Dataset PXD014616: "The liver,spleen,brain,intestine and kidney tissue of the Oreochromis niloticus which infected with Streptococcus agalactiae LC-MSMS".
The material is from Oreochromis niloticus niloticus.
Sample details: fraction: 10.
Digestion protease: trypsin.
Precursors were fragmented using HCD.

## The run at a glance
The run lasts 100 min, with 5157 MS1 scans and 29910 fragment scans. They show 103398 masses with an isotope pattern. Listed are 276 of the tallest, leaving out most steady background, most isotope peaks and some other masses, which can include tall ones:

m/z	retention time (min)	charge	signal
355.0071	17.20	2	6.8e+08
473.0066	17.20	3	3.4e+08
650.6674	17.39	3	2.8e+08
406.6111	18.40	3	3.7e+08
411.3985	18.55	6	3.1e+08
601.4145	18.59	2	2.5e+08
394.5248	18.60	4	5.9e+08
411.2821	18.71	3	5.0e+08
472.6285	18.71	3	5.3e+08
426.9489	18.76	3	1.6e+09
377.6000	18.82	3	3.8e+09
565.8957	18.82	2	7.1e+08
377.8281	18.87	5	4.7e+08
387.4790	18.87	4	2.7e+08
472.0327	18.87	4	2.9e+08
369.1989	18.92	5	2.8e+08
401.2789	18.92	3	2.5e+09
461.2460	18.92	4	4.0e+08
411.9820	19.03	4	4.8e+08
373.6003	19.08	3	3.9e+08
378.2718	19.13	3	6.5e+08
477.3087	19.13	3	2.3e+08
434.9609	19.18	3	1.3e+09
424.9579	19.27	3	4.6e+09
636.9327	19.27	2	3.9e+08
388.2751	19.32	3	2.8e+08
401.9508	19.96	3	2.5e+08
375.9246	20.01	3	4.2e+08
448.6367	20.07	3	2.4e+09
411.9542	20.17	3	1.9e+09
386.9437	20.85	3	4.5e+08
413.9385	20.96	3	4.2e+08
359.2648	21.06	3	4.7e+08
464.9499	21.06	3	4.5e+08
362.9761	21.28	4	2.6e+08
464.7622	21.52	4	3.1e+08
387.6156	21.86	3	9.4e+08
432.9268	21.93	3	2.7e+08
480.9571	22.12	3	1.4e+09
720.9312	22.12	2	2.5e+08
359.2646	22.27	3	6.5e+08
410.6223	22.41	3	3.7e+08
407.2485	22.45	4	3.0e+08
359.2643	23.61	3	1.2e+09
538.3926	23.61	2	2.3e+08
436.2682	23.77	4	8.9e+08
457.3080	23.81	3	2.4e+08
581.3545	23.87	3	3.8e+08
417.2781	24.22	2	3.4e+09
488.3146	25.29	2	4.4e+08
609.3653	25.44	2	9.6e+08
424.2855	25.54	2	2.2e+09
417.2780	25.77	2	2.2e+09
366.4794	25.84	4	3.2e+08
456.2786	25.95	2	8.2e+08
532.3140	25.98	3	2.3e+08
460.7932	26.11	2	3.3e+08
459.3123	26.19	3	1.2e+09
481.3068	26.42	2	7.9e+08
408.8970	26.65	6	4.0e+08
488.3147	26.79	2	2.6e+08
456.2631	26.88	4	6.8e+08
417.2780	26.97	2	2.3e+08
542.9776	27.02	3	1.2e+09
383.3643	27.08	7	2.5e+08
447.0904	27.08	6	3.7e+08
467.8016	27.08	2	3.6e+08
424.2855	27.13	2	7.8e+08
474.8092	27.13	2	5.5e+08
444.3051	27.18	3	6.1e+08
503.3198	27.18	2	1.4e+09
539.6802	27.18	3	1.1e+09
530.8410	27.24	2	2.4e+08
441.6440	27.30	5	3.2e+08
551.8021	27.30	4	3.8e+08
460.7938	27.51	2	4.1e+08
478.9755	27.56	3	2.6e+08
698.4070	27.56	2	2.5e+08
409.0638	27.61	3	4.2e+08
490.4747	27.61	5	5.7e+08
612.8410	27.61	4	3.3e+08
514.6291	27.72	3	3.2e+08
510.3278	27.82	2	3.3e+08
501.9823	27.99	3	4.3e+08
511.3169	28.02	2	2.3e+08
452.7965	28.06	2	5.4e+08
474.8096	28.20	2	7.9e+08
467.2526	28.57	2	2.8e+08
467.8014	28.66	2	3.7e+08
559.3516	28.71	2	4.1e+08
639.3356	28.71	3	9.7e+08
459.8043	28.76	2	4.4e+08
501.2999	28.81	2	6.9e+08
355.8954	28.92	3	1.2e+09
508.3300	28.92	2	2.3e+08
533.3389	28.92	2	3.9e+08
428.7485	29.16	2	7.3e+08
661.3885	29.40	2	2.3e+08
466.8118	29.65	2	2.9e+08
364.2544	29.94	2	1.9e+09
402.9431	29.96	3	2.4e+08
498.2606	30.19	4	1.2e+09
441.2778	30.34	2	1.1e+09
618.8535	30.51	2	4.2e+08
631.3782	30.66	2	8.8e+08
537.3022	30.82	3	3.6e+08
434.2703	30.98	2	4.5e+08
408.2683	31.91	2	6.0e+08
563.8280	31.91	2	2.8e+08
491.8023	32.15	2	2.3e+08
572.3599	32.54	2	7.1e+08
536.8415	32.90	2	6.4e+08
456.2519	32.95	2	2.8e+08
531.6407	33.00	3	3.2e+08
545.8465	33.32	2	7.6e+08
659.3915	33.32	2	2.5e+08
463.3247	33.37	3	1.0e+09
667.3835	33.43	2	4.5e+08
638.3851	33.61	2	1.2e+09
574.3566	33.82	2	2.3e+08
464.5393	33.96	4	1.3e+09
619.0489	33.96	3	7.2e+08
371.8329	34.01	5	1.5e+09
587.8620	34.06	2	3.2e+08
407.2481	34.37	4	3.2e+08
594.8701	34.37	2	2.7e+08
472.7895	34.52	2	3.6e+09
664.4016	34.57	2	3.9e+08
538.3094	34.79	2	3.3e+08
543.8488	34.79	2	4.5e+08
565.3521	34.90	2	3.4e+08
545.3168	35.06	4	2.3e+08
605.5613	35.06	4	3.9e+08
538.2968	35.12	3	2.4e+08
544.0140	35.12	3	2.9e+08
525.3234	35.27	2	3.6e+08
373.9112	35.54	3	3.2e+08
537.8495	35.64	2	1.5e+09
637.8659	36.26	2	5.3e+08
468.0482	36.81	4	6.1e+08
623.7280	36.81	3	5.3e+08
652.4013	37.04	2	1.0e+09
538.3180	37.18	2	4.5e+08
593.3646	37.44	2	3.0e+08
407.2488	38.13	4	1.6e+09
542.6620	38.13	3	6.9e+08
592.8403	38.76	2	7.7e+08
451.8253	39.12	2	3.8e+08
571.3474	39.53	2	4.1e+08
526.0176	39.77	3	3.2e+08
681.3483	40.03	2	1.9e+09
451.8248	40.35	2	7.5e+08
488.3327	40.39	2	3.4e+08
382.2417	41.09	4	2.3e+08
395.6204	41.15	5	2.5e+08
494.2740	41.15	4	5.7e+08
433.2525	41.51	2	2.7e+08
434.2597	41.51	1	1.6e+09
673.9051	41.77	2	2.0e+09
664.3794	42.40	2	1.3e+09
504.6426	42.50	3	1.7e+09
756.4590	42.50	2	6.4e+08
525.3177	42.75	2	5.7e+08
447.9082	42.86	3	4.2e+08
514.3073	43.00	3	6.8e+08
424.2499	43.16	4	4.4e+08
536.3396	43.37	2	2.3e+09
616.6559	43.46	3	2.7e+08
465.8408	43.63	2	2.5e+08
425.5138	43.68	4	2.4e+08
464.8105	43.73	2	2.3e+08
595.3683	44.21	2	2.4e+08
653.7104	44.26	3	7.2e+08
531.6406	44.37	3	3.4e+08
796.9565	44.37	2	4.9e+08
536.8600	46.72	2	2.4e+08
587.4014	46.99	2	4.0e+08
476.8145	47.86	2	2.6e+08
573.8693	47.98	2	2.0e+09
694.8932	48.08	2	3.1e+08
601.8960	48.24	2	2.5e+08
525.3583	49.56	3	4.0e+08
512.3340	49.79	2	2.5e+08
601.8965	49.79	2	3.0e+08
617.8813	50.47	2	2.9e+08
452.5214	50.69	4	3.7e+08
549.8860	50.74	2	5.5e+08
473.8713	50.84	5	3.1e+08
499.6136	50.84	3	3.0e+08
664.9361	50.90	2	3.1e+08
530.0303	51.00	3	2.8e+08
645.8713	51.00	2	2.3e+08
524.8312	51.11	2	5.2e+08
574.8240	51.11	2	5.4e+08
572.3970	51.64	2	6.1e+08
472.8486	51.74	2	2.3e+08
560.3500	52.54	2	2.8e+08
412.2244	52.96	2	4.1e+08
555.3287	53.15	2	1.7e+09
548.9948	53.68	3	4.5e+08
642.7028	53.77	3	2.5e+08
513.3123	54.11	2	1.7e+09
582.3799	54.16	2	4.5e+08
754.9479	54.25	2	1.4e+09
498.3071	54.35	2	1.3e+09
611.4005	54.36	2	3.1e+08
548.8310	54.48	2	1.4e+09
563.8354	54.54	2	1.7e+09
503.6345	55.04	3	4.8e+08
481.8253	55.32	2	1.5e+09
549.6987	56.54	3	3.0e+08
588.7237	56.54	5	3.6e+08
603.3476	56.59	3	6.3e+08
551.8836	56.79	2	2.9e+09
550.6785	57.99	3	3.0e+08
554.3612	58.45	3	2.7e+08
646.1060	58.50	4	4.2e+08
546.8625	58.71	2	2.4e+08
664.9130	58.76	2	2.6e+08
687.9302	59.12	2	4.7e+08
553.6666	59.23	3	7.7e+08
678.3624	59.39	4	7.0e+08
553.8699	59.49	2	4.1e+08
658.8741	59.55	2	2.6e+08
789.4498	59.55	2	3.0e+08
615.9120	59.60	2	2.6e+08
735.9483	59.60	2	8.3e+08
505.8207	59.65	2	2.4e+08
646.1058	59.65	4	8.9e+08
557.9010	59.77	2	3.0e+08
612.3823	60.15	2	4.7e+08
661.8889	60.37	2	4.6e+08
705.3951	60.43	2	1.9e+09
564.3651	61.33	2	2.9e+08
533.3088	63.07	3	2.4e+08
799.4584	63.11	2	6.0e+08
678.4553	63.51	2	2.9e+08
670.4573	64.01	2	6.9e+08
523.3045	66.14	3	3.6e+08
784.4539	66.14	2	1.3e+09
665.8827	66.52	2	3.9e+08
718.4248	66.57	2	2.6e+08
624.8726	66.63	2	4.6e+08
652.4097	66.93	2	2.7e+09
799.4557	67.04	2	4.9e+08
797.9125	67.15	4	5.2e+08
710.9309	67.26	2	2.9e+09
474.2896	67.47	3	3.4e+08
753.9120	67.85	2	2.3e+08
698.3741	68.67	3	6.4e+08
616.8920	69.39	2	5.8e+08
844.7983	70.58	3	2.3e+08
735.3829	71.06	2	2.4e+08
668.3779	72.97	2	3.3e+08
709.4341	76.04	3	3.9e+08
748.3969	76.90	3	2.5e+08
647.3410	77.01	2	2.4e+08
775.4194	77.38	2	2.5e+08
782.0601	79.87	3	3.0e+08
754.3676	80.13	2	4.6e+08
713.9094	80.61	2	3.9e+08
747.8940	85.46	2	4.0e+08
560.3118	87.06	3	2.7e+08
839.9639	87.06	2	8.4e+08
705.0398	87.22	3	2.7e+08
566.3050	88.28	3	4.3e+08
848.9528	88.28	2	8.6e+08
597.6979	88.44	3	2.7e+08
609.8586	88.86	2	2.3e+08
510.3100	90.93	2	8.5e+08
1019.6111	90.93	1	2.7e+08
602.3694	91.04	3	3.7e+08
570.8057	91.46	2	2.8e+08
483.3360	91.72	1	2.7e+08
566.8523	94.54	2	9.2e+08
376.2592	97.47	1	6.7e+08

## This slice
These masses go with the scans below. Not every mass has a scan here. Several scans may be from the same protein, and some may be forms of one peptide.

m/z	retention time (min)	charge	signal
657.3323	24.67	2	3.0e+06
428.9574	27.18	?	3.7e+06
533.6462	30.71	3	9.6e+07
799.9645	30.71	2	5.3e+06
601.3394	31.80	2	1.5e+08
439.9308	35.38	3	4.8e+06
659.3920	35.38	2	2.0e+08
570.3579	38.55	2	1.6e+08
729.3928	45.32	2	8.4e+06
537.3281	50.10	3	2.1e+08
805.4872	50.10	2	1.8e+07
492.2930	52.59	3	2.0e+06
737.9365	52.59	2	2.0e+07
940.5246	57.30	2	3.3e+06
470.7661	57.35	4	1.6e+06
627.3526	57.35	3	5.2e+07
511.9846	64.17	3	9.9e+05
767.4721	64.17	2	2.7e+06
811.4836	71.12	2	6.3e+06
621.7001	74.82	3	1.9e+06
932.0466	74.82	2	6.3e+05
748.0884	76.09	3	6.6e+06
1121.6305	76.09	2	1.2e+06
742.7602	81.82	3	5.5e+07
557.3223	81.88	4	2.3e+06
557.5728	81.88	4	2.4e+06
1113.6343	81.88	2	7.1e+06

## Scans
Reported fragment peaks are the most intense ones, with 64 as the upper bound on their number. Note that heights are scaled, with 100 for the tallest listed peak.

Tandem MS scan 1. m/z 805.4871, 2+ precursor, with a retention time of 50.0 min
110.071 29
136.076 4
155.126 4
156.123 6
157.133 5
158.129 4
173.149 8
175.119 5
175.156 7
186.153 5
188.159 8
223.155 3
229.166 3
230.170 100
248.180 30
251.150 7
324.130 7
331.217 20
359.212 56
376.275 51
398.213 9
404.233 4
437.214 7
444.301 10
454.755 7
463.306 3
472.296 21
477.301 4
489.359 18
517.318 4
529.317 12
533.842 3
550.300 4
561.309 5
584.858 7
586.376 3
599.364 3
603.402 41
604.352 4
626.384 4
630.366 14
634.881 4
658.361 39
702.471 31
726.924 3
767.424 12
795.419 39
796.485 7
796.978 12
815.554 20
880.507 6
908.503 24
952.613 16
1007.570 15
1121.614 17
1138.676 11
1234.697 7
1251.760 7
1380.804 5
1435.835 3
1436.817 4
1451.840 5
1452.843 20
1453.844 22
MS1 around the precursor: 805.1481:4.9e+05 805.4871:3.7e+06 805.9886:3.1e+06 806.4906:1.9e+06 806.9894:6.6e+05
Ranking:
1) [TMT6plex]-EIGEHLVNIK[TMT6plex], 99%
Source protein: Filamin A (flna, I3KN85)
Peaks accounted for: 230.170 cleaved tag | 359.212 b1+ | 376.275 y1+ | 603.402 y3+ | 658.361 b4+ | 795.419 b5+ | 702.471 y4+ | 110.071 H immonium | 908.503 b6+ | 472.296 b2+ | 331.217 a1+ | 815.554 y5+ | 489.359 y2+ | 1121.614 b8+ | 952.613 y6+ | 1007.570 b7+ | 630.366 a4+ | 796.978 p-NH3++ | 529.317 b3+ | 767.424 a5+ | 1138.676 y8+ | 444.301 a2+ | 398.213 b5++ | 324.130 int GEH | 251.150 int HL | 796.485 p-H2O++ | 1234.697 b9+ | 1251.760 y9+ | 454.755 b6++ | 437.214 int IGEH | 880.507 a6+ | 561.309 b8++ | 626.384 y9++ | 586.376 y3-NH3+ | 223.155 int HL-CO

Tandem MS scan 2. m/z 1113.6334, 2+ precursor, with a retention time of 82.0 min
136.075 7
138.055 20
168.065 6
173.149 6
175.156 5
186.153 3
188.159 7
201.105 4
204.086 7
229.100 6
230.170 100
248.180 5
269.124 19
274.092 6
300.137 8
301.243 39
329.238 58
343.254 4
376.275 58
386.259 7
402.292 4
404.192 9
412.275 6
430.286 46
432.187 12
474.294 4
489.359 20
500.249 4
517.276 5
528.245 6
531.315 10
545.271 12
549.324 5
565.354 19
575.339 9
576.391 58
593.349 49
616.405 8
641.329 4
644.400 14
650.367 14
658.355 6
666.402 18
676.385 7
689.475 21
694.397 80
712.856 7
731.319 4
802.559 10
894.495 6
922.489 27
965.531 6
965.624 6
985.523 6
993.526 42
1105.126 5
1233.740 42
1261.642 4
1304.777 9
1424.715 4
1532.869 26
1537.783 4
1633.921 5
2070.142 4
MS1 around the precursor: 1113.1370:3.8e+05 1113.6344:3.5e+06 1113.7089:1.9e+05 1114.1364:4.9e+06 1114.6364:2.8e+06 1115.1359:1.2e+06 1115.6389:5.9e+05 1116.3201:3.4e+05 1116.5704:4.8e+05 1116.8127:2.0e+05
Ranking:
1) [TMT6plex]-VTYTPMAPGNYLISIK[TMT6plex], 99%
Source protein: Filamin A (flna, I3KN85)
Peaks accounted for: 230.170 cleaved tag | 694.397 b4+ | 376.275 y1+ | 329.238 b1+ | 576.391 y3+ | 593.349 b3+ | 430.286 b2+ | 993.526 b7+ | 1233.740 y9+ | 301.243 a1+ | 922.489 b6+ | 1532.869 y12+ | 689.475 y4+ | 489.359 y2+ | 269.124 int PGN | 565.354 a3+ | 666.402 a4+ | 545.271 int PGNYL | 432.187 int PGNY | 802.559 y5+ | 1304.777 y10+ | 575.339 b3-H2O+ | 300.137 int PMA | 676.385 b4-H2O+ | 136.075 Y immonium | 229.100 int PM | 965.531 a7+ | 965.624 y6+ | 658.355 int PGNYLI | 894.495 a6+ | 412.275 b2-H2O+ | 1105.126 p-NH3++ | 1633.921 y13+ | 402.292 a2+ | 1261.642 b10+ | 1537.783 b12+ | 201.105 int PM-CO | 1424.715 b11+

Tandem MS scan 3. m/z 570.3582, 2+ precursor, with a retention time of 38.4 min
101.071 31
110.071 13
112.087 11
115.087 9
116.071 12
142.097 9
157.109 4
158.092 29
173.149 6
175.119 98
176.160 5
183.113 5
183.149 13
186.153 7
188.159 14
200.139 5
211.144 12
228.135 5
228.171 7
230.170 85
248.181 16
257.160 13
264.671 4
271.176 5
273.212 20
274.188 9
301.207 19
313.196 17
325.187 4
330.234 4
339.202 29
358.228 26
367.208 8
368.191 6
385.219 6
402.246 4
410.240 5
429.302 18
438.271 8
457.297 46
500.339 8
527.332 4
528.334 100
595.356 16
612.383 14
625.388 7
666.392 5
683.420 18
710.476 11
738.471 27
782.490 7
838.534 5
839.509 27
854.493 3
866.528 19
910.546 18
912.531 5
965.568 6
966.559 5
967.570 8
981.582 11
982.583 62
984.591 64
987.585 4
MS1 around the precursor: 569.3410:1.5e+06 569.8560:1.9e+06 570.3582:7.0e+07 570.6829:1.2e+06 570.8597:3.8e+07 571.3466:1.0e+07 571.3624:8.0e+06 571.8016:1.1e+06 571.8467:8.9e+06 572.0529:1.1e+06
Ranking:
1) [TMT6plex]-AGVAPLQVR, 99%
Source protein: Filamin A (flna, I3KN85)
Peaks accounted for: 528.334 b4+ | 175.119 y1+ | 230.170 cleaved tag | 457.297 b3+ | 101.071 Q immonium | 158.092 y1-NH3+ | 339.202 int PLQ | 839.509 y8+ | 738.471 b6+ | 358.228 b2+ | 273.212 a1+ | 301.207 b1+ | 866.528 b7+ | 683.420 y6+ | 429.302 a3+ | 595.356 y5-NH3+ | 612.383 y5+ | 257.160 y2-NH3+ | 183.149 int PL-CO | 211.144 int PL | 112.087 R-NH3 immonium | 710.476 a6+ | 274.188 y2+ | 438.271 int PLQV | 500.339 a4+ | 782.490 y7+ | 625.388 b5+ | 385.219 y3-NH3+ | 200.139 int QV-CO | 410.240 int APLQ | 666.392 y6-NH3+ | 228.135 int QV | 838.534 a7+ | 330.234 a2+ | 157.109 y1-H2O+ | 402.246 y3+ | 325.187 int GVAP

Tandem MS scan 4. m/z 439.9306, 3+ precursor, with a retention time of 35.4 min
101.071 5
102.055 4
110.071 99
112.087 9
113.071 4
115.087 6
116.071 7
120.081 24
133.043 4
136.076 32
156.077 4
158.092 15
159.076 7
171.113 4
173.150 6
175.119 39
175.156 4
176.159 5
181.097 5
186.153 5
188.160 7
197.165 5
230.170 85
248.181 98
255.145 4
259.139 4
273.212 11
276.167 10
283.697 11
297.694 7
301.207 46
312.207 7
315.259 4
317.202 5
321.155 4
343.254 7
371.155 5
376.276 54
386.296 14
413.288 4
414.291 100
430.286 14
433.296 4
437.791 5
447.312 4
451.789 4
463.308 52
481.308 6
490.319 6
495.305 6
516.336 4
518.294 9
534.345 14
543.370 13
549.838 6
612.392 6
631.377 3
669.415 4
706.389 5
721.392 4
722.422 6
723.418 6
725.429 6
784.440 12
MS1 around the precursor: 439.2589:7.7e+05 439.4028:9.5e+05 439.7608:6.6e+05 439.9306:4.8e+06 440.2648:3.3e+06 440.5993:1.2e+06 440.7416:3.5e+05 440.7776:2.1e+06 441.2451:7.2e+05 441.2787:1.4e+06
Ranking:
1) [TMT6plex]-ALPTGDASK[TMT6plex], 99%
Source protein: Filamin A (flna, I3KN85)
Peaks accounted for: 414.291 b2+ | 230.170 cleaved tag | 376.276 y1+ | 463.308 y2+ | 301.207 b1+ | 534.345 y3+ | 386.296 a2+ | 784.440 b6+ | 273.212 a1+ | 612.392 b4+ | 371.155 int PTGD | 706.389 y5+ | 669.415 b5+ | 516.336 y3-H2O+

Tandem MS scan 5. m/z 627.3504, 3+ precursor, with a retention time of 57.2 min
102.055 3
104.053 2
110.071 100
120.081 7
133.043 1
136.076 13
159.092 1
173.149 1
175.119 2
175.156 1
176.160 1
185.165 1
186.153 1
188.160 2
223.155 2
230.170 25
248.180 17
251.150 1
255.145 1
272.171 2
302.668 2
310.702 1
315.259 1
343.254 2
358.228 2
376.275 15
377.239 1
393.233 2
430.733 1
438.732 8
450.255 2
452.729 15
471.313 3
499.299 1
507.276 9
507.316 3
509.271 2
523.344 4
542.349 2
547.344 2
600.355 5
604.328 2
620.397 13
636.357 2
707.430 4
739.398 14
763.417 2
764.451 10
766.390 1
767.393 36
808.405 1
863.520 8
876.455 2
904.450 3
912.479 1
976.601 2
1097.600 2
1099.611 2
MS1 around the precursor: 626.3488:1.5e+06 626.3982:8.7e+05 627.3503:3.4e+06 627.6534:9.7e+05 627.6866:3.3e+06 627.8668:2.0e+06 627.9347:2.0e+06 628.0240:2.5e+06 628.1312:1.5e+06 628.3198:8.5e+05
Ranking:
1) [TMT6plex]-YGGPYHIVGSPFK[TMT6plex], 99%
Source protein: Filamin A (flna, I3KN85)
Peaks accounted for: 110.071 H immonium | 767.393 b5+ | 230.170 cleaved tag | 452.729 b6++ | 376.275 y1+ | 739.398 a5+ | 136.076 Y immonium | 620.397 y3+ | 764.451 y5+ | 507.276 b3+ | 863.520 y6+ | 120.081 F immonium | 707.430 y4+ | 523.344 y2+ | 904.450 b6+ | 223.155 int HI-CO | 604.328 b4+ | 509.271 b7++ | 393.233 b1+ | 876.455 a6+ | 450.255 b2+ | 976.601 y7+ | 251.150 int HI | 310.702 y3++

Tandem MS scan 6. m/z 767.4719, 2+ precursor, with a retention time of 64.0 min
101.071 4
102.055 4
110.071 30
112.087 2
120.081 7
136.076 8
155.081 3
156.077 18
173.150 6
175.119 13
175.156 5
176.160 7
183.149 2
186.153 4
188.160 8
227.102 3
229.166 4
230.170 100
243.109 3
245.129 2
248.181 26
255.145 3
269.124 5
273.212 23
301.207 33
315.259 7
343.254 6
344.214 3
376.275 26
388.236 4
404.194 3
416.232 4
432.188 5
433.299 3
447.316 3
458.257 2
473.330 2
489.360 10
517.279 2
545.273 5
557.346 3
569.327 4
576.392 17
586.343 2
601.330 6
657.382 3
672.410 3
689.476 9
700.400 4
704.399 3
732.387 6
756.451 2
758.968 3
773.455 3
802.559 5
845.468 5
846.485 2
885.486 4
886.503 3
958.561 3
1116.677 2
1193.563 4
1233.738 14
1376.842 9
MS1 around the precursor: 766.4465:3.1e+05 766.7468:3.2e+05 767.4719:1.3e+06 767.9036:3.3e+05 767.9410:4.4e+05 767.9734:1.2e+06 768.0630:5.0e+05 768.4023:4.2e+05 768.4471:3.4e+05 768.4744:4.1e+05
Compared with scan 2, this peptide measures about 692.32 Da lighter. The peaks in common include that scan's y1+, y2+, y3+, y4+, y5+ and y9+. Moved by the same mass: that scan's b7+ to 301.207 (b1+ here), b10+ to 569.327 (b4+ here), b11+ to 732.387 (b5+ here), b12+ to 845.468 (b6+ here).
Ranking:
1) [TMT6plex]-APGNYLISIK[TMT6plex], 99%
Source protein: Filamin A (flna, I3KN85)
Peaks accounted for: 230.170 cleaved tag | 301.207 b1+ | 376.275 y1+ | 273.212 a1+ | 576.392 y3+ | 1233.738 y9+ | 489.360 y2+ | 689.476 y4+ | 136.076 Y immonium | 732.387 b5+ | 269.124 int PGN | 845.468 b6+ | 432.188 int PGNY | 802.559 y5+ | 545.273 int PGNYL | 569.327 b4+ | 958.561 b7+

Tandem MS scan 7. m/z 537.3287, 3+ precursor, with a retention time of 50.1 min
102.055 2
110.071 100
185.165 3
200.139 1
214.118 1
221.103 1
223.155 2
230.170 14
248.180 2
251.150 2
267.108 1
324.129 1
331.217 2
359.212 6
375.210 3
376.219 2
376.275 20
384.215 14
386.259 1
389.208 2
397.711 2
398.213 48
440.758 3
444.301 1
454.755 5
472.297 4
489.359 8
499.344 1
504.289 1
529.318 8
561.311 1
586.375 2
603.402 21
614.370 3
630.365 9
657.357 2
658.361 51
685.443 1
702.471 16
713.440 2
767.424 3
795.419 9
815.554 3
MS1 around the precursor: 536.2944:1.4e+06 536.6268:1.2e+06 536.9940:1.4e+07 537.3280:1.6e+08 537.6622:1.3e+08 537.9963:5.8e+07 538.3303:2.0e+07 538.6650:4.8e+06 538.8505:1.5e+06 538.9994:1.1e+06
Same neutral mass as scan 1, at another charge and at about the same time. Recurring here: scan 1's b5++, b6++, b8++, y1+, y2+, y3+, y4+ and y5+.
Ranking:
1) [TMT6plex]-EIGEHLVNIK[TMT6plex], 99%
Source protein: Filamin A (flna, I3KN85)
Peaks accounted for: 110.071 H immonium | 658.361 b4+ | 398.213 b5++ | 603.402 y3+ | 376.275 y1+ | 702.471 y4+ | 230.170 cleaved tag | 630.365 a4+ | 795.419 b5+ | 489.359 y2+ | 529.318 b3+ | 359.212 b1+ | 454.755 b6++ | 472.297 b2+ | 815.554 y5+ | 767.424 a5+ | 389.208 b5-H2O++ | 586.375 y3-NH3+ | 102.055 E immonium | 223.155 int HL-CO | 331.217 a1+ | 251.150 int HL | 214.118 int VN | 504.289 b7++ | 561.311 b8++ | 444.301 a2+ | 324.129 int GEH | 267.108 int EH | 685.443 y4-NH3+

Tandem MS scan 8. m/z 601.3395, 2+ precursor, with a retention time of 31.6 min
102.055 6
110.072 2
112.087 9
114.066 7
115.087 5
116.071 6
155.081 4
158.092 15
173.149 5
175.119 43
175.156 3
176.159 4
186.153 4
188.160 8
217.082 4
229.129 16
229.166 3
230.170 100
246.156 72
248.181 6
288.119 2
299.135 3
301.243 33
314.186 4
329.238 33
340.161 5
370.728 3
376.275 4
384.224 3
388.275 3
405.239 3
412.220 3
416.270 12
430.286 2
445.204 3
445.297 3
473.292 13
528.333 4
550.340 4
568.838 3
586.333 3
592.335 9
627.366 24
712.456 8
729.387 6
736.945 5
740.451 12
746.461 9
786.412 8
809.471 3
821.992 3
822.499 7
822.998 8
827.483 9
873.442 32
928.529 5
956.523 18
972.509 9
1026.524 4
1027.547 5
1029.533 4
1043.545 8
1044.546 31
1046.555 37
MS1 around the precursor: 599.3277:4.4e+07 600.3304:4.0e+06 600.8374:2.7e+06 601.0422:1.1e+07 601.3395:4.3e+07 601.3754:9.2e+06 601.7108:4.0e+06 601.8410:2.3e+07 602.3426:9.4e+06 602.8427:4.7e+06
Ranking:
1) [TMT6plex]-VSGPGLSEAR, 99%
Source protein: Filamin A (flna, I3KN85)
Peaks accounted for: 230.170 cleaved tag | 246.156 y2+ | 175.119 y1+ | 329.238 b1+ | 301.243 a1+ | 873.442 y9+ | 627.366 b5+ | 956.523 b8+ | 229.129 y2-NH3+ | 158.092 y1-NH3+ | 473.292 b3+ | 740.451 b6+ | 416.270 b2+ | 827.483 b7+ | 592.335 p-H2O++ | 112.087 R-NH3 immonium | 712.456 a6+ | 786.412 y8+ | 102.055 E immonium | 729.387 y7+ | 928.529 a8+ | 217.082 int SE | 155.081 int GP | 809.471 b7-H2O+ | 445.204 y4-NH3+ | 299.135 int SGPG | 388.275 a2+ | 445.297 a3+ | 288.119 int SEA

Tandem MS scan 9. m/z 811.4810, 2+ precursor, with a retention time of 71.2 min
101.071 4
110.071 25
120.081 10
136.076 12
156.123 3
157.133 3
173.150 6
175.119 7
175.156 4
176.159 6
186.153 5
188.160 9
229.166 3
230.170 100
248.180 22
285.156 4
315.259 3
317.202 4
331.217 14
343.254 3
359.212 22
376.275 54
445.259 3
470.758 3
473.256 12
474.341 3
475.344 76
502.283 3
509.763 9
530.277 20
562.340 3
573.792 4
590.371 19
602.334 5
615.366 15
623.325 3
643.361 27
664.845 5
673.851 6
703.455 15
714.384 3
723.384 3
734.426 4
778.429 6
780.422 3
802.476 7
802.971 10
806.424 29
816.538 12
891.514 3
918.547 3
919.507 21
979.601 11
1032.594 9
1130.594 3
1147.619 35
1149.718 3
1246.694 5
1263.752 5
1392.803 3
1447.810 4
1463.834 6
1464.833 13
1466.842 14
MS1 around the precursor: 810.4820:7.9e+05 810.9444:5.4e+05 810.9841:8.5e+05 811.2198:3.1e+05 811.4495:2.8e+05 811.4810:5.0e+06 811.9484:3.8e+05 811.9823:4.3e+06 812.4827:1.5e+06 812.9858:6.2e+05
Ranking:
1) [TMT6plex]-ENGLYLIDVK[TMT6plex], 99%
Source protein: Filamin A (flna, I3KN85)
Peaks accounted for: 230.170 cleaved tag | 475.344 y2+ | 376.275 y1+ | 1147.619 b8+ | 806.424 b5+ | 643.361 b4+ | 359.212 b1+ | 919.507 b6+ | 530.277 b3+ | 590.371 y3+ | 615.366 a4+ | 703.455 y4+ | 331.217 a1+ | 136.076 Y immonium | 473.256 b2+ | 816.538 y5+ | 979.601 y6+ | 802.971 p-NH3++ | 1032.594 b7+ | 802.476 p-H2O++ | 778.429 a5+ | 1263.752 y9+ | 1246.694 b9+ | 285.156 int NGL | 891.514 a6+ | 502.283 a3+ | 445.259 a2+ | 1149.718 y8+ | 1130.594 b8-NH3+

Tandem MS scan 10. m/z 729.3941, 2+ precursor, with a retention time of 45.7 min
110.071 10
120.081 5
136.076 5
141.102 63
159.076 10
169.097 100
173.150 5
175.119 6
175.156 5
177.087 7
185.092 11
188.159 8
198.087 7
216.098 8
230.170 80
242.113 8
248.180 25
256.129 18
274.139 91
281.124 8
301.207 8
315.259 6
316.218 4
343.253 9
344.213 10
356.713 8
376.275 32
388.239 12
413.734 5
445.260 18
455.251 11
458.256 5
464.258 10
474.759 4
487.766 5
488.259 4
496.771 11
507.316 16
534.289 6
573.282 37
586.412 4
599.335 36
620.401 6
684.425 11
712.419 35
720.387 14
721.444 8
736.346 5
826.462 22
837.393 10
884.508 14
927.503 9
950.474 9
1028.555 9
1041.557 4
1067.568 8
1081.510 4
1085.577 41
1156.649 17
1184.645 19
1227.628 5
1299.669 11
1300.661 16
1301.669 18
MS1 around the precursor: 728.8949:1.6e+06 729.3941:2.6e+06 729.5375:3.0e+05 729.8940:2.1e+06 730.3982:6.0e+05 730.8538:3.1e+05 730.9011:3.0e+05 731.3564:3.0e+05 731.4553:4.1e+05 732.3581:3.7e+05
Ranking:
1) [TMT6plex]-ASGPGLNTTGVPAS, 99%
Source protein: Filamin A (flna, I3KN85)
Peaks accounted for: 274.139 y3+ | 230.170 cleaved tag | 1085.577 b10+ | 599.335 b5+ | 712.419 b6+ | 826.462 b7+ | 1184.645 b11+ | 445.260 b3+ | 256.129 y3-H2O+ | 1156.649 a11+ | 720.387 p-H2O++ | 388.239 b2+ | 684.425 a6+ | 159.076 y2-H2O+ | 1028.555 b9+ | 927.503 b8+ | 1067.568 b10-H2O+ | 301.207 b1+ | 242.113 int SGP | 177.087 y2+

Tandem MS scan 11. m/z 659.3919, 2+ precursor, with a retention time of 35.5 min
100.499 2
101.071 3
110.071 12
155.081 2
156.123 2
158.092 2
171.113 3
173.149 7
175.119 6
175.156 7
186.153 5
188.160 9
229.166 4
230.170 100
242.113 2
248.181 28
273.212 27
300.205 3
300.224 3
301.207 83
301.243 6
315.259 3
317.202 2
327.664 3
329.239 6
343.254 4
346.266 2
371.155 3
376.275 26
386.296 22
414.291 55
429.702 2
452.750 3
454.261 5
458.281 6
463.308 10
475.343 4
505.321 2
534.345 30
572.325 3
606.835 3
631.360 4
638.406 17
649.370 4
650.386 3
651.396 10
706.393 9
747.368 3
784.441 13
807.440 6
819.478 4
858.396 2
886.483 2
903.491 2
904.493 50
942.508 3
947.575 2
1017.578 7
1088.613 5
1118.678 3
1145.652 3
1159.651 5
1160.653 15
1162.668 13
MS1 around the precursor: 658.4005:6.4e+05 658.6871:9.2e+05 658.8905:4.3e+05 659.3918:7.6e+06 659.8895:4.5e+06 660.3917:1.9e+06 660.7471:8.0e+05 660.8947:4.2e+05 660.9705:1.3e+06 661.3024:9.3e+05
The same neutral mass as scan 4, in a different charge state and at about the same time. The peaks in common include that scan's b1+, b2+, b6+, y1+, y2+, y3+ and y5+.
Ranking:
1) [TMT6plex]-ALPTGDASK[TMT6plex], 99%
Source protein: Filamin A (flna, I3KN85)
Peaks accounted for: 230.170 cleaved tag | 301.207 b1+ | 414.291 b2+ | 904.493 y7+ | 534.345 y3+ | 273.212 a1+ | 376.275 y1+ | 386.296 a2+ | 784.441 b6+ | 651.396 b5-H2O+ | 463.308 y2+ | 706.393 y5+ | 1017.578 y8+ | 807.440 y6+ | 649.370 y4+ | 631.360 y4-H2O+ | 452.750 y7++ | 942.508 b8+ | 371.155 int PTGD | 650.386 p-H2O++ | 886.483 y7-H2O+

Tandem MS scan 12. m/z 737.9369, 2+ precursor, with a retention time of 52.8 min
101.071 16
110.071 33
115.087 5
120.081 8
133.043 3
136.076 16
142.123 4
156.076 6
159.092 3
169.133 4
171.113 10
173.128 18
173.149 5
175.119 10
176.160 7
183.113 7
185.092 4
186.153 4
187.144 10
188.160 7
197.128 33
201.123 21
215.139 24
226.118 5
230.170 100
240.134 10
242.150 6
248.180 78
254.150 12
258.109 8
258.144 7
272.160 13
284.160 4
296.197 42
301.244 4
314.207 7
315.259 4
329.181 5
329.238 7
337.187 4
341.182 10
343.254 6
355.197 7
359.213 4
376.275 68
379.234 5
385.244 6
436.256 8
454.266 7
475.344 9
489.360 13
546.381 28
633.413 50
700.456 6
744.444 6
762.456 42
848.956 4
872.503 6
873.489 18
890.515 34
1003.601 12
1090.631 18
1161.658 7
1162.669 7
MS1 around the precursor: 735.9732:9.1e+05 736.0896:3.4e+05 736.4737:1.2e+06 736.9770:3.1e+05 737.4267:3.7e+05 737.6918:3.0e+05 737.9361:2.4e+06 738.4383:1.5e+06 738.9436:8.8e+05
Ranking:
1) LTVASLQESGLK[TMT6plex], 99%
Source protein: Filamin A (flna, I3KN85)
Peaks accounted for: 230.170 cleaved tag | 376.275 y1+ | 633.413 y4+ | 762.456 y5+ | 296.197 b3-H2O+ | 890.515 y6+ | 197.128 b2-H2O+ | 546.381 y3+ | 215.139 b2+ | 201.123 int TV | 873.489 y6-NH3+ | 173.128 int TV-CO | 1090.631 y8+ | 101.071 Q immonium | 489.360 y2+ | 272.160 int TVA | 1003.601 y7+ | 254.150 int TVA-H2O | 187.144 a2+ | 240.134 int VAS-H2O | 171.113 int VA | 258.109 int QE | 314.207 b3+ | 1162.669 y9+ isotope | 183.113 int TV-H2O | 258.144 int VAS | 454.266 b5-H2O+ | 1161.658 y9+ | 744.444 y5-H2O+ | 385.244 b4+ | 242.150 int LQ | 872.503 y6-H2O+ | 329.181 int SLQ

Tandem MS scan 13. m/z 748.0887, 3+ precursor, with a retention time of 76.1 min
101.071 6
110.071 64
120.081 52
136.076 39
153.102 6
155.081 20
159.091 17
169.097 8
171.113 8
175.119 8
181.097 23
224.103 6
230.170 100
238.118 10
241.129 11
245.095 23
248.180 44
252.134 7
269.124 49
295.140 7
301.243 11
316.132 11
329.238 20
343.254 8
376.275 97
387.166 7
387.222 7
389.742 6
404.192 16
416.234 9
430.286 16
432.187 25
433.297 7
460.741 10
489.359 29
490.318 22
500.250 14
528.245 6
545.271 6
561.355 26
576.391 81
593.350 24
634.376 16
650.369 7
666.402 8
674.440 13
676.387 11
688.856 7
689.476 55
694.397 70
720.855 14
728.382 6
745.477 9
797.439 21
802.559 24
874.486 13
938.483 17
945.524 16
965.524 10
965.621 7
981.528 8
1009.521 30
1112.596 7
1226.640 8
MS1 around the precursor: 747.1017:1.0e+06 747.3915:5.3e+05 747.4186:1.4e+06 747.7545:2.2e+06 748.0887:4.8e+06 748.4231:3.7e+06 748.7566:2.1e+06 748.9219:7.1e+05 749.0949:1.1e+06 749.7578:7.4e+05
Against scan 2, the neutral mass is about 15.99 Da heavier. Recurring here: scan 2's b3+, b4+, y1+, y2+, y3+, y4+, y5+ and y6+. Shifted by that mass: scan 2's b6+ to 938.483, b7+ to 1009.521.
Ranking:
1) [TMT6plex]-VTYTPM[Oxidation]APGNYLISIK[TMT6plex], 99%
Source protein: Filamin A (flna, I3KN85)
Peaks accounted for: 230.170 cleaved tag | 376.275 y1+ | 576.391 y3+ | 694.397 b4+ | 689.476 y4+ | 269.124 int PGN | 136.076 Y immonium | 1009.521 b7+ | 489.359 y2+ | 432.187 int PGNY | 593.350 b3+ | 802.559 y5+ | 329.238 b1+ | 938.483 b6+ | 430.286 b2+ | 945.524 b7-CH4SO+ | 874.486 b6-CH4SO+ | 676.387 b4-H2O+ | 301.243 a1+ | 316.132 int PM[Oxidation]A | 666.402 a4+ | 981.528 a7+ | 965.621 y6+ | 545.271 int PGNYL

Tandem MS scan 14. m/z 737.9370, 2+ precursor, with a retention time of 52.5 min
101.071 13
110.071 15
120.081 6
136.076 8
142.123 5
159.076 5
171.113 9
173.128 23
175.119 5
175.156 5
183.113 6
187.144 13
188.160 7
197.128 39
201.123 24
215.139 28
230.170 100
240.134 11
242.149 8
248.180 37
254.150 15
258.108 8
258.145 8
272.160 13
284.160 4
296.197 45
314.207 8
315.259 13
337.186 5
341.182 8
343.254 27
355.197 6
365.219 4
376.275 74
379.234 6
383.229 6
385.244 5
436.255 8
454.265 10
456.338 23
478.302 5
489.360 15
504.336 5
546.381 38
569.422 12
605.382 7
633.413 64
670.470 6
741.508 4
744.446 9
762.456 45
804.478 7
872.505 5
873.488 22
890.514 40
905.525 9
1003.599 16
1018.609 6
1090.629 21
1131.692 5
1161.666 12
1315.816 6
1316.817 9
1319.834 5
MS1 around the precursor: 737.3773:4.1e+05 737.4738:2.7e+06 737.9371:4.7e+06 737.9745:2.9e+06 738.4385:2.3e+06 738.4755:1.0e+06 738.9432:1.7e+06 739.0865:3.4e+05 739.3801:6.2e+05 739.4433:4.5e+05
Same precursor as scan 12 and at about the same time. The peaks in common include that scan's y2+, y3+, y4+, y5+, y6+, y7+, y8+ and y9+.
Ranking:
1) LTVASLQESGLK[TMT6plex], 99%
Source protein: Filamin A (flna, I3KN85)
Peaks accounted for: 230.170 cleaved tag | 376.275 y1+ | 633.413 y4+ | 762.456 y5+ | 296.197 b3-H2O+ | 890.514 y6+ | 197.128 b2-H2O+ | 546.381 y3+ | 215.139 b2+ | 201.123 int TV | 173.128 int TV-CO | 873.488 y6-NH3+ | 1090.629 y8+ | 1003.599 y7+ | 489.360 y2+ | 254.150 int TVA-H2O | 187.144 a2+ | 272.160 int TVA | 101.071 Q immonium | 1161.666 y9+ | 240.134 int VAS-H2O | 454.265 b5-H2O+ | 171.113 int VA | 744.446 y5-H2O+ | 258.145 int VAS | 242.149 int LQ | 258.108 int QE | 314.207 b3+ | 183.113 int TV-H2O | 872.505 y6-H2O+ | 159.076 int AS | 385.244 b4+

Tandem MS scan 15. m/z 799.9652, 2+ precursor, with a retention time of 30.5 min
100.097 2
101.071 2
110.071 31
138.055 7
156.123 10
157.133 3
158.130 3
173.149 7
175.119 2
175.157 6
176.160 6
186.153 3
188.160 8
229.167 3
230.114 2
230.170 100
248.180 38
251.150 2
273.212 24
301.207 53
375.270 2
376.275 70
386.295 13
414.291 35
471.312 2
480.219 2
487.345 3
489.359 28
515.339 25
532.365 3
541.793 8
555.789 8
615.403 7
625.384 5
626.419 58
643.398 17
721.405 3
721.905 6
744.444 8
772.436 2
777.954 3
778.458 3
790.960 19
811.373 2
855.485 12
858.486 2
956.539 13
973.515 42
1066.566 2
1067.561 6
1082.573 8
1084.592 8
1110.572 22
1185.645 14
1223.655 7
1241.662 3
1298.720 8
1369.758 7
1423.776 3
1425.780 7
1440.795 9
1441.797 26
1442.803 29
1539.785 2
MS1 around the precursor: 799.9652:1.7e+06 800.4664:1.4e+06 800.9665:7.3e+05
Ranking:
1) [TMT6plex]-ALTQTGGDHIK[TMT6plex], 99%
Source protein: Filamin A (flna, I3KN85)
Peaks accounted for: 230.170 cleaved tag | 376.275 y1+ | 626.419 y3+ | 301.207 b1+ | 973.515 b8+ | 414.291 b2+ | 110.071 H immonium | 489.359 y2+ | 515.339 b3+ | 273.212 a1+ | 1110.572 b9+ | 790.960 p-H2O++ | 643.398 b4+ | 1185.645 y9+ | 386.295 a2+ | 956.539 y7+ | 855.485 y6+ | 1082.573 a9+ | 1298.720 y10+ | 744.444 b5+ | 1084.592 y8+ | 555.789 b9++ | 615.403 a4+ | 1223.655 b10+ | 1067.561 y8-NH3+ | 625.384 b4-H2O+ | 487.345 a3+ | 858.486 b7+ | 230.114 int TQ | 251.150 int HI | 101.071 Q immonium

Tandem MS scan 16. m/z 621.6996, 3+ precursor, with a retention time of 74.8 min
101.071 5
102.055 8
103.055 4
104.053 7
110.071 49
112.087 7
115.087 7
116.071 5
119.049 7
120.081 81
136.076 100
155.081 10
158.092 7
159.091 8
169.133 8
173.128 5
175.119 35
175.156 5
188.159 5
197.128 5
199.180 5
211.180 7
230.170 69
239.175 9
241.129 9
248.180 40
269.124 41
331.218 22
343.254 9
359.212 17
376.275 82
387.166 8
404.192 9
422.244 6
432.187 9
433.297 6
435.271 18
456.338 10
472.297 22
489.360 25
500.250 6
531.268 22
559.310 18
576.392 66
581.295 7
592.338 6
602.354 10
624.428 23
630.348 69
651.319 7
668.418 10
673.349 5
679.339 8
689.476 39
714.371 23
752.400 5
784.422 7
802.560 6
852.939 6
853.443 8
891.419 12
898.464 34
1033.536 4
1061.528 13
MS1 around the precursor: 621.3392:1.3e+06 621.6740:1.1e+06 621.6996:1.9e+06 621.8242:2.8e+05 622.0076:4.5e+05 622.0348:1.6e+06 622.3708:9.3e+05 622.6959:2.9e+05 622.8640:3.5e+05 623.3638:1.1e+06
Against scan 6, the neutral mass is about 329.15 Da heavier. The peaks in common include that scan's y1+, y2+, y3+, y4+ and y5+. Shifted by that mass: that scan's b1+ to 630.348 (b4+ here), b4+ to 898.464 (b7+ here), b5+ to 1061.528 (b8+ here).
Ranking:
1) [TMT6plex]-TPMAPGNYLISIK[TMT6plex], 99%
Source protein: Filamin A (flna, I3KN85)
Peaks accounted for: 136.076 Y immonium | 376.275 y1+ | 630.348 b4+ | 230.170 cleaved tag | 576.392 y3+ | 269.124 int PGN | 689.476 y4+ | 898.464 b7+ | 489.360 y2+ | 331.218 b1+ | 559.310 b3+ | 1061.528 b8+ | 602.354 a4+ | 155.081 int PG | 432.187 int PGNY | 104.053 M immonium | 784.422 b6+ | 802.560 y5+ | 1033.536 a8+

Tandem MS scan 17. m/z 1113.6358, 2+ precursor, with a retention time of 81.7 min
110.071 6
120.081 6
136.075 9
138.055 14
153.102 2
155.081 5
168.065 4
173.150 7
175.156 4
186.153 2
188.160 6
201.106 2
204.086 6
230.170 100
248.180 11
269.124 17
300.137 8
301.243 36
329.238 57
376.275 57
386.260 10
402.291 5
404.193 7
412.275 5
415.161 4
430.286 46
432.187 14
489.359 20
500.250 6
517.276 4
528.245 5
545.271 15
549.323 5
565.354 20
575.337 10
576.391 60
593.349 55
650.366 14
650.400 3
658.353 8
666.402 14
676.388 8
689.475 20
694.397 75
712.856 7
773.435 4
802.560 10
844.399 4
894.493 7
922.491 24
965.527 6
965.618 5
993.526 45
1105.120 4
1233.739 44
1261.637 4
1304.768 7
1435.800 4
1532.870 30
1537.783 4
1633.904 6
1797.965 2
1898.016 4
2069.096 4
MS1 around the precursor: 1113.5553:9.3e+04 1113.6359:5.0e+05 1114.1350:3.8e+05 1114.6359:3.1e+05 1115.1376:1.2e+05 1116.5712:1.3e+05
Same precursor as scan 2 and at about the same time. The peaks in common include that scan's y3+, y4+, y5+, y6+, y9+, y10+, y12+ and y13+.
Ranking:
1) [TMT6plex]-VTYTPMAPGNYLISIK[TMT6plex], 99%
Source protein: Filamin A (flna, I3KN85)
Peaks accounted for: 230.170 cleaved tag | 694.397 b4+ | 576.391 y3+ | 329.238 b1+ | 376.275 y1+ | 593.349 b3+ | 430.286 b2+ | 993.526 b7+ | 1233.739 y9+ | 301.243 a1+ | 1532.870 y12+ | 922.491 b6+ | 565.354 a3+ | 689.475 y4+ | 489.359 y2+ | 269.124 int PGN | 545.271 int PGNYL | 666.402 a4+ | 432.187 int PGNY | 802.560 y5+ | 575.337 b3-H2O+ | 136.075 Y immonium | 676.388 b4-H2O+ | 658.353 int PGNYLI | 300.137 int PMA | 1304.768 y10+ | 894.493 a6+ | 1633.904 y13+ | 965.527 a7+ | 412.275 b2-H2O+ | 402.291 a2+ | 155.081 int PG | 965.618 y6+ | 1898.016 y15+ | 1261.637 b10+ | 773.435 b5-H2O+ | 1105.120 p-NH3++ | 1537.783 b12+

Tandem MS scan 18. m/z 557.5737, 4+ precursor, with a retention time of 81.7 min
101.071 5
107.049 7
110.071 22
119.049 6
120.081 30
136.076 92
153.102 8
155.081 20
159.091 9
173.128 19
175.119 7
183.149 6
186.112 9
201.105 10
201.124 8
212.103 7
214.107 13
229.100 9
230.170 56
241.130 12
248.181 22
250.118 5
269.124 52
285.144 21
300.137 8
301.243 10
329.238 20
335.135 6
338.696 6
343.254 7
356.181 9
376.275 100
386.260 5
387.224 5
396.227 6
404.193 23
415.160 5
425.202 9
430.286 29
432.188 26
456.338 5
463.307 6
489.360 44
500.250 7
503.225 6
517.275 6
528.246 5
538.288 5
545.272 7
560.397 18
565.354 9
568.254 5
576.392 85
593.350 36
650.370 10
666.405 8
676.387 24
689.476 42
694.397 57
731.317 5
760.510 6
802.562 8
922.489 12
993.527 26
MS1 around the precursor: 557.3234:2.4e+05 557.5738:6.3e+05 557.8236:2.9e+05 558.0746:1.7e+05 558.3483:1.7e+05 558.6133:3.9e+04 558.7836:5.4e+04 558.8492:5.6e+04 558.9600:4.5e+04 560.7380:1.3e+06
Ranking:
1) [TMT6plex]-VTYTPMAPGNYLISIK[TMT6plex] picked at isotope +1, 98%
Source protein: Filamin A (flna, I3KN85)
Peaks accounted for: 376.275 y1+ | 136.076 Y immonium | 576.392 y3+ | 694.397 b4+ | 230.170 cleaved tag | 269.124 int PGN | 489.360 y2+ | 689.476 y4+ | 593.350 b3+ | 430.286 b2+ | 432.188 int PGNY | 993.527 b7+ | 676.387 b4-H2O+ | 329.238 b1+ | 155.081 int PG | 173.128 int IS-CO | 922.489 b6+ | 201.105 int PM-CO | 301.243 a1+ | 229.100 int PM | 565.354 a3+ | 201.124 int IS | 802.562 y5+ | 666.405 a4+ | 300.137 int PMA | 545.272 int PGNYL | 335.135 int GNY | 568.254 int PMAPGN

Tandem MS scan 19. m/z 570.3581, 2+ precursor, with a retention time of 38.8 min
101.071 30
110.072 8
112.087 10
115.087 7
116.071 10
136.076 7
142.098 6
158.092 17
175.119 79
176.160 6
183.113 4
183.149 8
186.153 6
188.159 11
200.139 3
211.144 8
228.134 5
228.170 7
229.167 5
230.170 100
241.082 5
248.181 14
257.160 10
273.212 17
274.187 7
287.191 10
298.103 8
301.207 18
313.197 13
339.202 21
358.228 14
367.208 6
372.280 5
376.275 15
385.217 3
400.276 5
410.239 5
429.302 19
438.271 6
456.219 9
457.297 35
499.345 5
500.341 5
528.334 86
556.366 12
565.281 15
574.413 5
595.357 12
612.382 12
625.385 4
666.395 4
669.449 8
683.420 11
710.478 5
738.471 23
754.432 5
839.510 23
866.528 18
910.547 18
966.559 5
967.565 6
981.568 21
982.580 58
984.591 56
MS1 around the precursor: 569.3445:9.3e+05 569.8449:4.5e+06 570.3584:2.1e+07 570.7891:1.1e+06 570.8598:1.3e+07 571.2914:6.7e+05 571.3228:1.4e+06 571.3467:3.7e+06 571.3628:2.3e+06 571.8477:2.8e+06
Same precursor as scan 3 and at about the same time. Recurring here: scan 3's b5+, b6+, b7+, y1+, y2+, y5+, y6+ and y8+.
Ranking:
1) [TMT6plex]-AGVAPLQVR, 99%
Source protein: Filamin A (flna, I3KN85)
Peaks accounted for: 230.170 cleaved tag | 528.334 b4+ | 175.119 y1+ | 457.297 b3+ | 101.071 Q immonium | 839.510 y8+ | 738.471 b6+ | 339.202 int PLQ | 429.302 a3+ | 301.207 b1+ | 866.528 b7+ | 158.092 y1-NH3+ | 273.212 a1+ | 358.228 b2+ | 612.382 y5+ | 595.357 y5-NH3+ | 683.420 y6+ | 257.160 y2-NH3+ | 112.087 R-NH3 immonium | 183.149 int PL-CO | 211.144 int PL | 274.187 y2+ | 438.271 int PLQV | 710.478 a6+ | 500.341 a4+ | 410.239 int APLQ | 228.134 int QV | 666.395 y6-NH3+ | 625.385 b5+ | 385.217 y3-NH3+ | 200.139 int QV-CO

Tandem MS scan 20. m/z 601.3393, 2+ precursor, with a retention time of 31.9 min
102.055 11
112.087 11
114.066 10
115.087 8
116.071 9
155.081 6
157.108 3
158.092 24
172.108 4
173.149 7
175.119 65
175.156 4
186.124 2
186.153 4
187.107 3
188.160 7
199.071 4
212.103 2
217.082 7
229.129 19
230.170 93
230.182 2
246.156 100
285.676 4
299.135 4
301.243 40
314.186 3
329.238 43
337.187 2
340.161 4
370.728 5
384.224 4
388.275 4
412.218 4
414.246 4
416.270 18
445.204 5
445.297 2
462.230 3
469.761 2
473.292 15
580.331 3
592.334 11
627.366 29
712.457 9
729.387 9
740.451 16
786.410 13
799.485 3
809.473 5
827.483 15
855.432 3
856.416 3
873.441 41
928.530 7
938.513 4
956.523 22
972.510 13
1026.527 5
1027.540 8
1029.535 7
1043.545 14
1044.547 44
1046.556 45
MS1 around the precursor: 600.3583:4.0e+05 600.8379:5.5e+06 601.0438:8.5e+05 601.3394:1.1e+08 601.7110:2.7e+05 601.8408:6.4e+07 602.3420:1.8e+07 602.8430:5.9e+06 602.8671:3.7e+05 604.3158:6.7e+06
The same precursor as scan 8 and at about the same time. Shared peaks include that scan's b6+, b7+, b8+, y1+, y2+, y7+, y8+ and y9+.
Ranking:
1) [TMT6plex]-VSGPGLSEAR, 99%
Source protein: Filamin A (flna, I3KN85)
Peaks accounted for: 246.156 y2+ | 230.170 cleaved tag | 175.119 y1+ | 329.238 b1+ | 873.441 y9+ | 301.243 a1+ | 627.366 b5+ | 158.092 y1-NH3+ | 956.523 b8+ | 229.129 y2-NH3+ | 416.270 b2+ | 740.451 b6+ | 473.292 b3+ | 827.483 b7+ | 786.410 y8+ | 592.334 p-H2O++ | 102.055 E immonium | 112.087 R-NH3 immonium | 729.387 y7+ | 712.457 a6+ | 928.530 a8+ | 217.082 int SE | 155.081 int GP | 809.473 b7-H2O+ | 445.204 y4-NH3+ | 299.135 int SGPG | 388.275 a2+ | 199.071 int SE-H2O | 938.513 b8-H2O+ | 462.230 y4+ | 855.432 y9-H2O+ | 856.416 y9-NH3+ | 799.485 a7+ | 157.108 y1-H2O+ | 212.103 int GPG | 445.297 a3+

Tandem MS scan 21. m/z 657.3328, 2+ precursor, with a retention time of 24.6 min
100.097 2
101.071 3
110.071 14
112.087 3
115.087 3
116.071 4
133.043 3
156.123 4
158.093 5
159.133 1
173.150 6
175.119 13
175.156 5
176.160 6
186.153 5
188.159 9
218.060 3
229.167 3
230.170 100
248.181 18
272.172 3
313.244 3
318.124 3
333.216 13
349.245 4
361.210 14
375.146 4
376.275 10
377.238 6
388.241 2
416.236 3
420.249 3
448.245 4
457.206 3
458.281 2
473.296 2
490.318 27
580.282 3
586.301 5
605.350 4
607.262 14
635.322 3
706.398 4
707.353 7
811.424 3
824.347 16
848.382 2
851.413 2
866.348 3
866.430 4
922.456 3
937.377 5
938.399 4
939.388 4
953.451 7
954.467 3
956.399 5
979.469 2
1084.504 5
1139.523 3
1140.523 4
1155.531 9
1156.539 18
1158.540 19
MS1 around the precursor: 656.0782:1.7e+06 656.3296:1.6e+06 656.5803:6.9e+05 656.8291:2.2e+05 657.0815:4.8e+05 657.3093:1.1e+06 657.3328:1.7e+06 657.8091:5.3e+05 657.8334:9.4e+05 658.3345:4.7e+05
Ranking:
1) [TMT6plex]-MSC[Carbamidomethyl]TDNK[TMT6plex], 99%
Source protein: Filamin A (flna, I3KN85)
Peaks accounted for: 230.170 cleaved tag | 490.318 y2+ | 824.347 b5+ | 361.210 b1+ | 333.216 a1+ | 376.275 y1+ | 953.451 y6+ | 448.245 b2+ | 938.399 b6+ | 605.350 y3+ | 866.430 y5+ | 706.398 y4+ | 420.249 a2+ | 580.282 a3+ | 133.043 C(cam) immonium | 473.296 y2-NH3+

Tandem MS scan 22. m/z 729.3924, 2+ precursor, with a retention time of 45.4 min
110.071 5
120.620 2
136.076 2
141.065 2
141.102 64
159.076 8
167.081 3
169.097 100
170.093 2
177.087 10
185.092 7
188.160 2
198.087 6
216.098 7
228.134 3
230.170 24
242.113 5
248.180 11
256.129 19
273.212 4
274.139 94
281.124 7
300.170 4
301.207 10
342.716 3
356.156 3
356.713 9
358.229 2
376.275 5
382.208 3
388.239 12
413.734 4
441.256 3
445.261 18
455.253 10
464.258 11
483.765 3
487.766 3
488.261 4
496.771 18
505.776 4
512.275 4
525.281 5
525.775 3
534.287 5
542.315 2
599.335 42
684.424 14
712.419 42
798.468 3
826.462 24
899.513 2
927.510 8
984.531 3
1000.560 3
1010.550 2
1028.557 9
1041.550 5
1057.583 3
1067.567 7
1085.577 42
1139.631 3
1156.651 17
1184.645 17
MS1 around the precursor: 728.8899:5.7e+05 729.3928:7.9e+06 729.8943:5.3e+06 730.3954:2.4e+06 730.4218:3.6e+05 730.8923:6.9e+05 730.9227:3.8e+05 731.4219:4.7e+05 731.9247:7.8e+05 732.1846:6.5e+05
The same precursor as scan 10 and at about the same time. Recurring here: scan 10's b6+, b7+, b8+, b9+, b10+, b11+, y2+ and y3+.
Ranking:
1) [TMT6plex]-ASGPGLNTTGVPAS, 99%
Source protein: Filamin A (flna, I3KN85)
Peaks accounted for: 169.097 int PA | 274.139 y3+ | 141.102 int PA-CO | 712.419 b6+ | 1085.577 b10+ | 599.335 b5+ | 826.462 b7+ | 230.170 cleaved tag | 256.129 y3-H2O+ | 445.261 b3+ | 1184.645 b11+ | 1156.651 a11+ | 684.424 a6+ | 388.239 b2+ | 177.087 y2+ | 301.207 b1+ | 1028.557 b9+ | 927.510 b8+ | 159.076 y2-H2O+ | 1067.567 b10-H2O+ | 216.098 int NT | 198.087 int NT-H2O | 242.113 int SGP | 273.212 a1+ | 1057.583 a10+ | 798.468 a7+ | 228.134 int LN | 1000.560 a9+ | 382.208 int PGLN | 899.513 a8+ | 1010.550 b9-H2O+ | 542.315 b4+

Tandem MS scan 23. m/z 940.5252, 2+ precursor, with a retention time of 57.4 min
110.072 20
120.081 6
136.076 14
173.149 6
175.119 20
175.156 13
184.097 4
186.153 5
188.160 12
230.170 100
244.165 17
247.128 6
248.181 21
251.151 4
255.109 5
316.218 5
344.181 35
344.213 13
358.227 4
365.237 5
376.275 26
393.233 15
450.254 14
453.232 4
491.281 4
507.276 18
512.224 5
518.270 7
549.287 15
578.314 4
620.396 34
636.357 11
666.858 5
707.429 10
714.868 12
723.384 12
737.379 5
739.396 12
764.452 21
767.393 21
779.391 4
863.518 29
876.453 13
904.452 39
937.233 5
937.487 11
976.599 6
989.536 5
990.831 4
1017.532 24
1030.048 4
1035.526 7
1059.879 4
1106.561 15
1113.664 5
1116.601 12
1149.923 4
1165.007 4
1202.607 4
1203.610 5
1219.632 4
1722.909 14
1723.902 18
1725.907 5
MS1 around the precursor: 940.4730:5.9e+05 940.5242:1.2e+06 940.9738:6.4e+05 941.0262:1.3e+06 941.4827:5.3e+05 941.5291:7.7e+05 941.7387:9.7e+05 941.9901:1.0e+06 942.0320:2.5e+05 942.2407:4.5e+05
Same neutral mass as scan 5, at another charge and at about the same time. Recurring here: that scan's b5+, b6+, y1+, y3+, y4+, y5+, y6+ and y7+.
Ranking:
1) [TMT6plex]-YGGPYHIVGSPFK[TMT6plex], 99%
Source protein: Filamin A (flna, I3KN85)
Peaks accounted for: 230.170 cleaved tag | 904.452 b6+ | 620.396 y3+ | 863.518 y6+ | 376.275 y1+ | 1017.532 b7+ | 767.393 b5+ | 764.452 y5+ | 110.072 H immonium | 507.276 b3+ | 393.233 b1+ | 450.254 b2+ | 136.076 Y immonium | 876.453 a6+ | 739.396 a5+ | 1116.601 b8+ | 707.429 y4+ | 976.599 y7+ | 120.081 F immonium | 989.536 a7+ | 1113.664 y8+ | 365.237 a1+ | 578.314 b9-H2O++

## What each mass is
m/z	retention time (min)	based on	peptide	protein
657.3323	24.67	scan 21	[TMT6plex]-MSC[Carbamidomethyl]TDNK[TMT6plex]	flna
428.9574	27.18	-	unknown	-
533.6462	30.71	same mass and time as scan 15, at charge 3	[TMT6plex]-ALTQTGGDHIK[TMT6plex]	flna
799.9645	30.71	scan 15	[TMT6plex]-ALTQTGGDHIK[TMT6plex]	flna
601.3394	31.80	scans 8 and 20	[TMT6plex]-VSGPGLSEAR	flna
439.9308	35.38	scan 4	[TMT6plex]-ALPTGDASK[TMT6plex]	flna
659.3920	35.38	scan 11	[TMT6plex]-ALPTGDASK[TMT6plex]	flna
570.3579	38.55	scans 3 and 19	[TMT6plex]-AGVAPLQVR	flna
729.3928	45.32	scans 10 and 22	[TMT6plex]-ASGPGLNTTGVPAS	flna
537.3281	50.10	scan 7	[TMT6plex]-EIGEHLVNIK[TMT6plex]	flna
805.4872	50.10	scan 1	[TMT6plex]-EIGEHLVNIK[TMT6plex]	flna
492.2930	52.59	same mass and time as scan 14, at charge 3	LTVASLQESGLK[TMT6plex]	flna
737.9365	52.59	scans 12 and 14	LTVASLQESGLK[TMT6plex]	flna
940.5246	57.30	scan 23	[TMT6plex]-YGGPYHIVGSPFK[TMT6plex]	flna
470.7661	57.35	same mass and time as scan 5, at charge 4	[TMT6plex]-YGGPYHIVGSPFK[TMT6plex]	flna
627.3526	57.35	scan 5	[TMT6plex]-YGGPYHIVGSPFK[TMT6plex]	flna
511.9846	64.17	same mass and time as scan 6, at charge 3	[TMT6plex]-APGNYLISIK[TMT6plex]	flna
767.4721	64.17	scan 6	[TMT6plex]-APGNYLISIK[TMT6plex]	flna
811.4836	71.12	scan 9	[TMT6plex]-ENGLYLIDVK[TMT6plex]	flna
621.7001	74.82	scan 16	[TMT6plex]-TPMAPGNYLISIK[TMT6plex]	flna
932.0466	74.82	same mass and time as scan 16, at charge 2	[TMT6plex]-TPMAPGNYLISIK[TMT6plex]	flna
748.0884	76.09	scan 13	[TMT6plex]-VTYTPM[Oxidation]APGNYLISIK[TMT6plex]	flna
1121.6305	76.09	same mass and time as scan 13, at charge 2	[TMT6plex]-VTYTPM[Oxidation]APGNYLISIK[TMT6plex]	flna
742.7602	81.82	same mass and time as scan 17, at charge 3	[TMT6plex]-VTYTPMAPGNYLISIK[TMT6plex]	flna
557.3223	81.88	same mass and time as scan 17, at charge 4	[TMT6plex]-VTYTPMAPGNYLISIK[TMT6plex]	flna
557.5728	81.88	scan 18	[TMT6plex]-VTYTPMAPGNYLISIK[TMT6plex] picked at isotope +1	flna
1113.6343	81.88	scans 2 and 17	[TMT6plex]-VTYTPMAPGNYLISIK[TMT6plex]	flna

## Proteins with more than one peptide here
- Scans 1, 2, 3, 4, 5, 6, 7, 8, 9, 10, 11, 12, 13, 14, 15, 16, 17, 18, 19, 20, 21, 22 and 23: 13 peptides of Filamin A (flna, I3KN85). These scans cover residues 1193-1203, 1309-1315, 1386-1394, 1458-1471, 1544-1552, 1915-1924, 1952-1961, 2235-2246, 2296-2305 and 2385-2413 of its 2502 residues.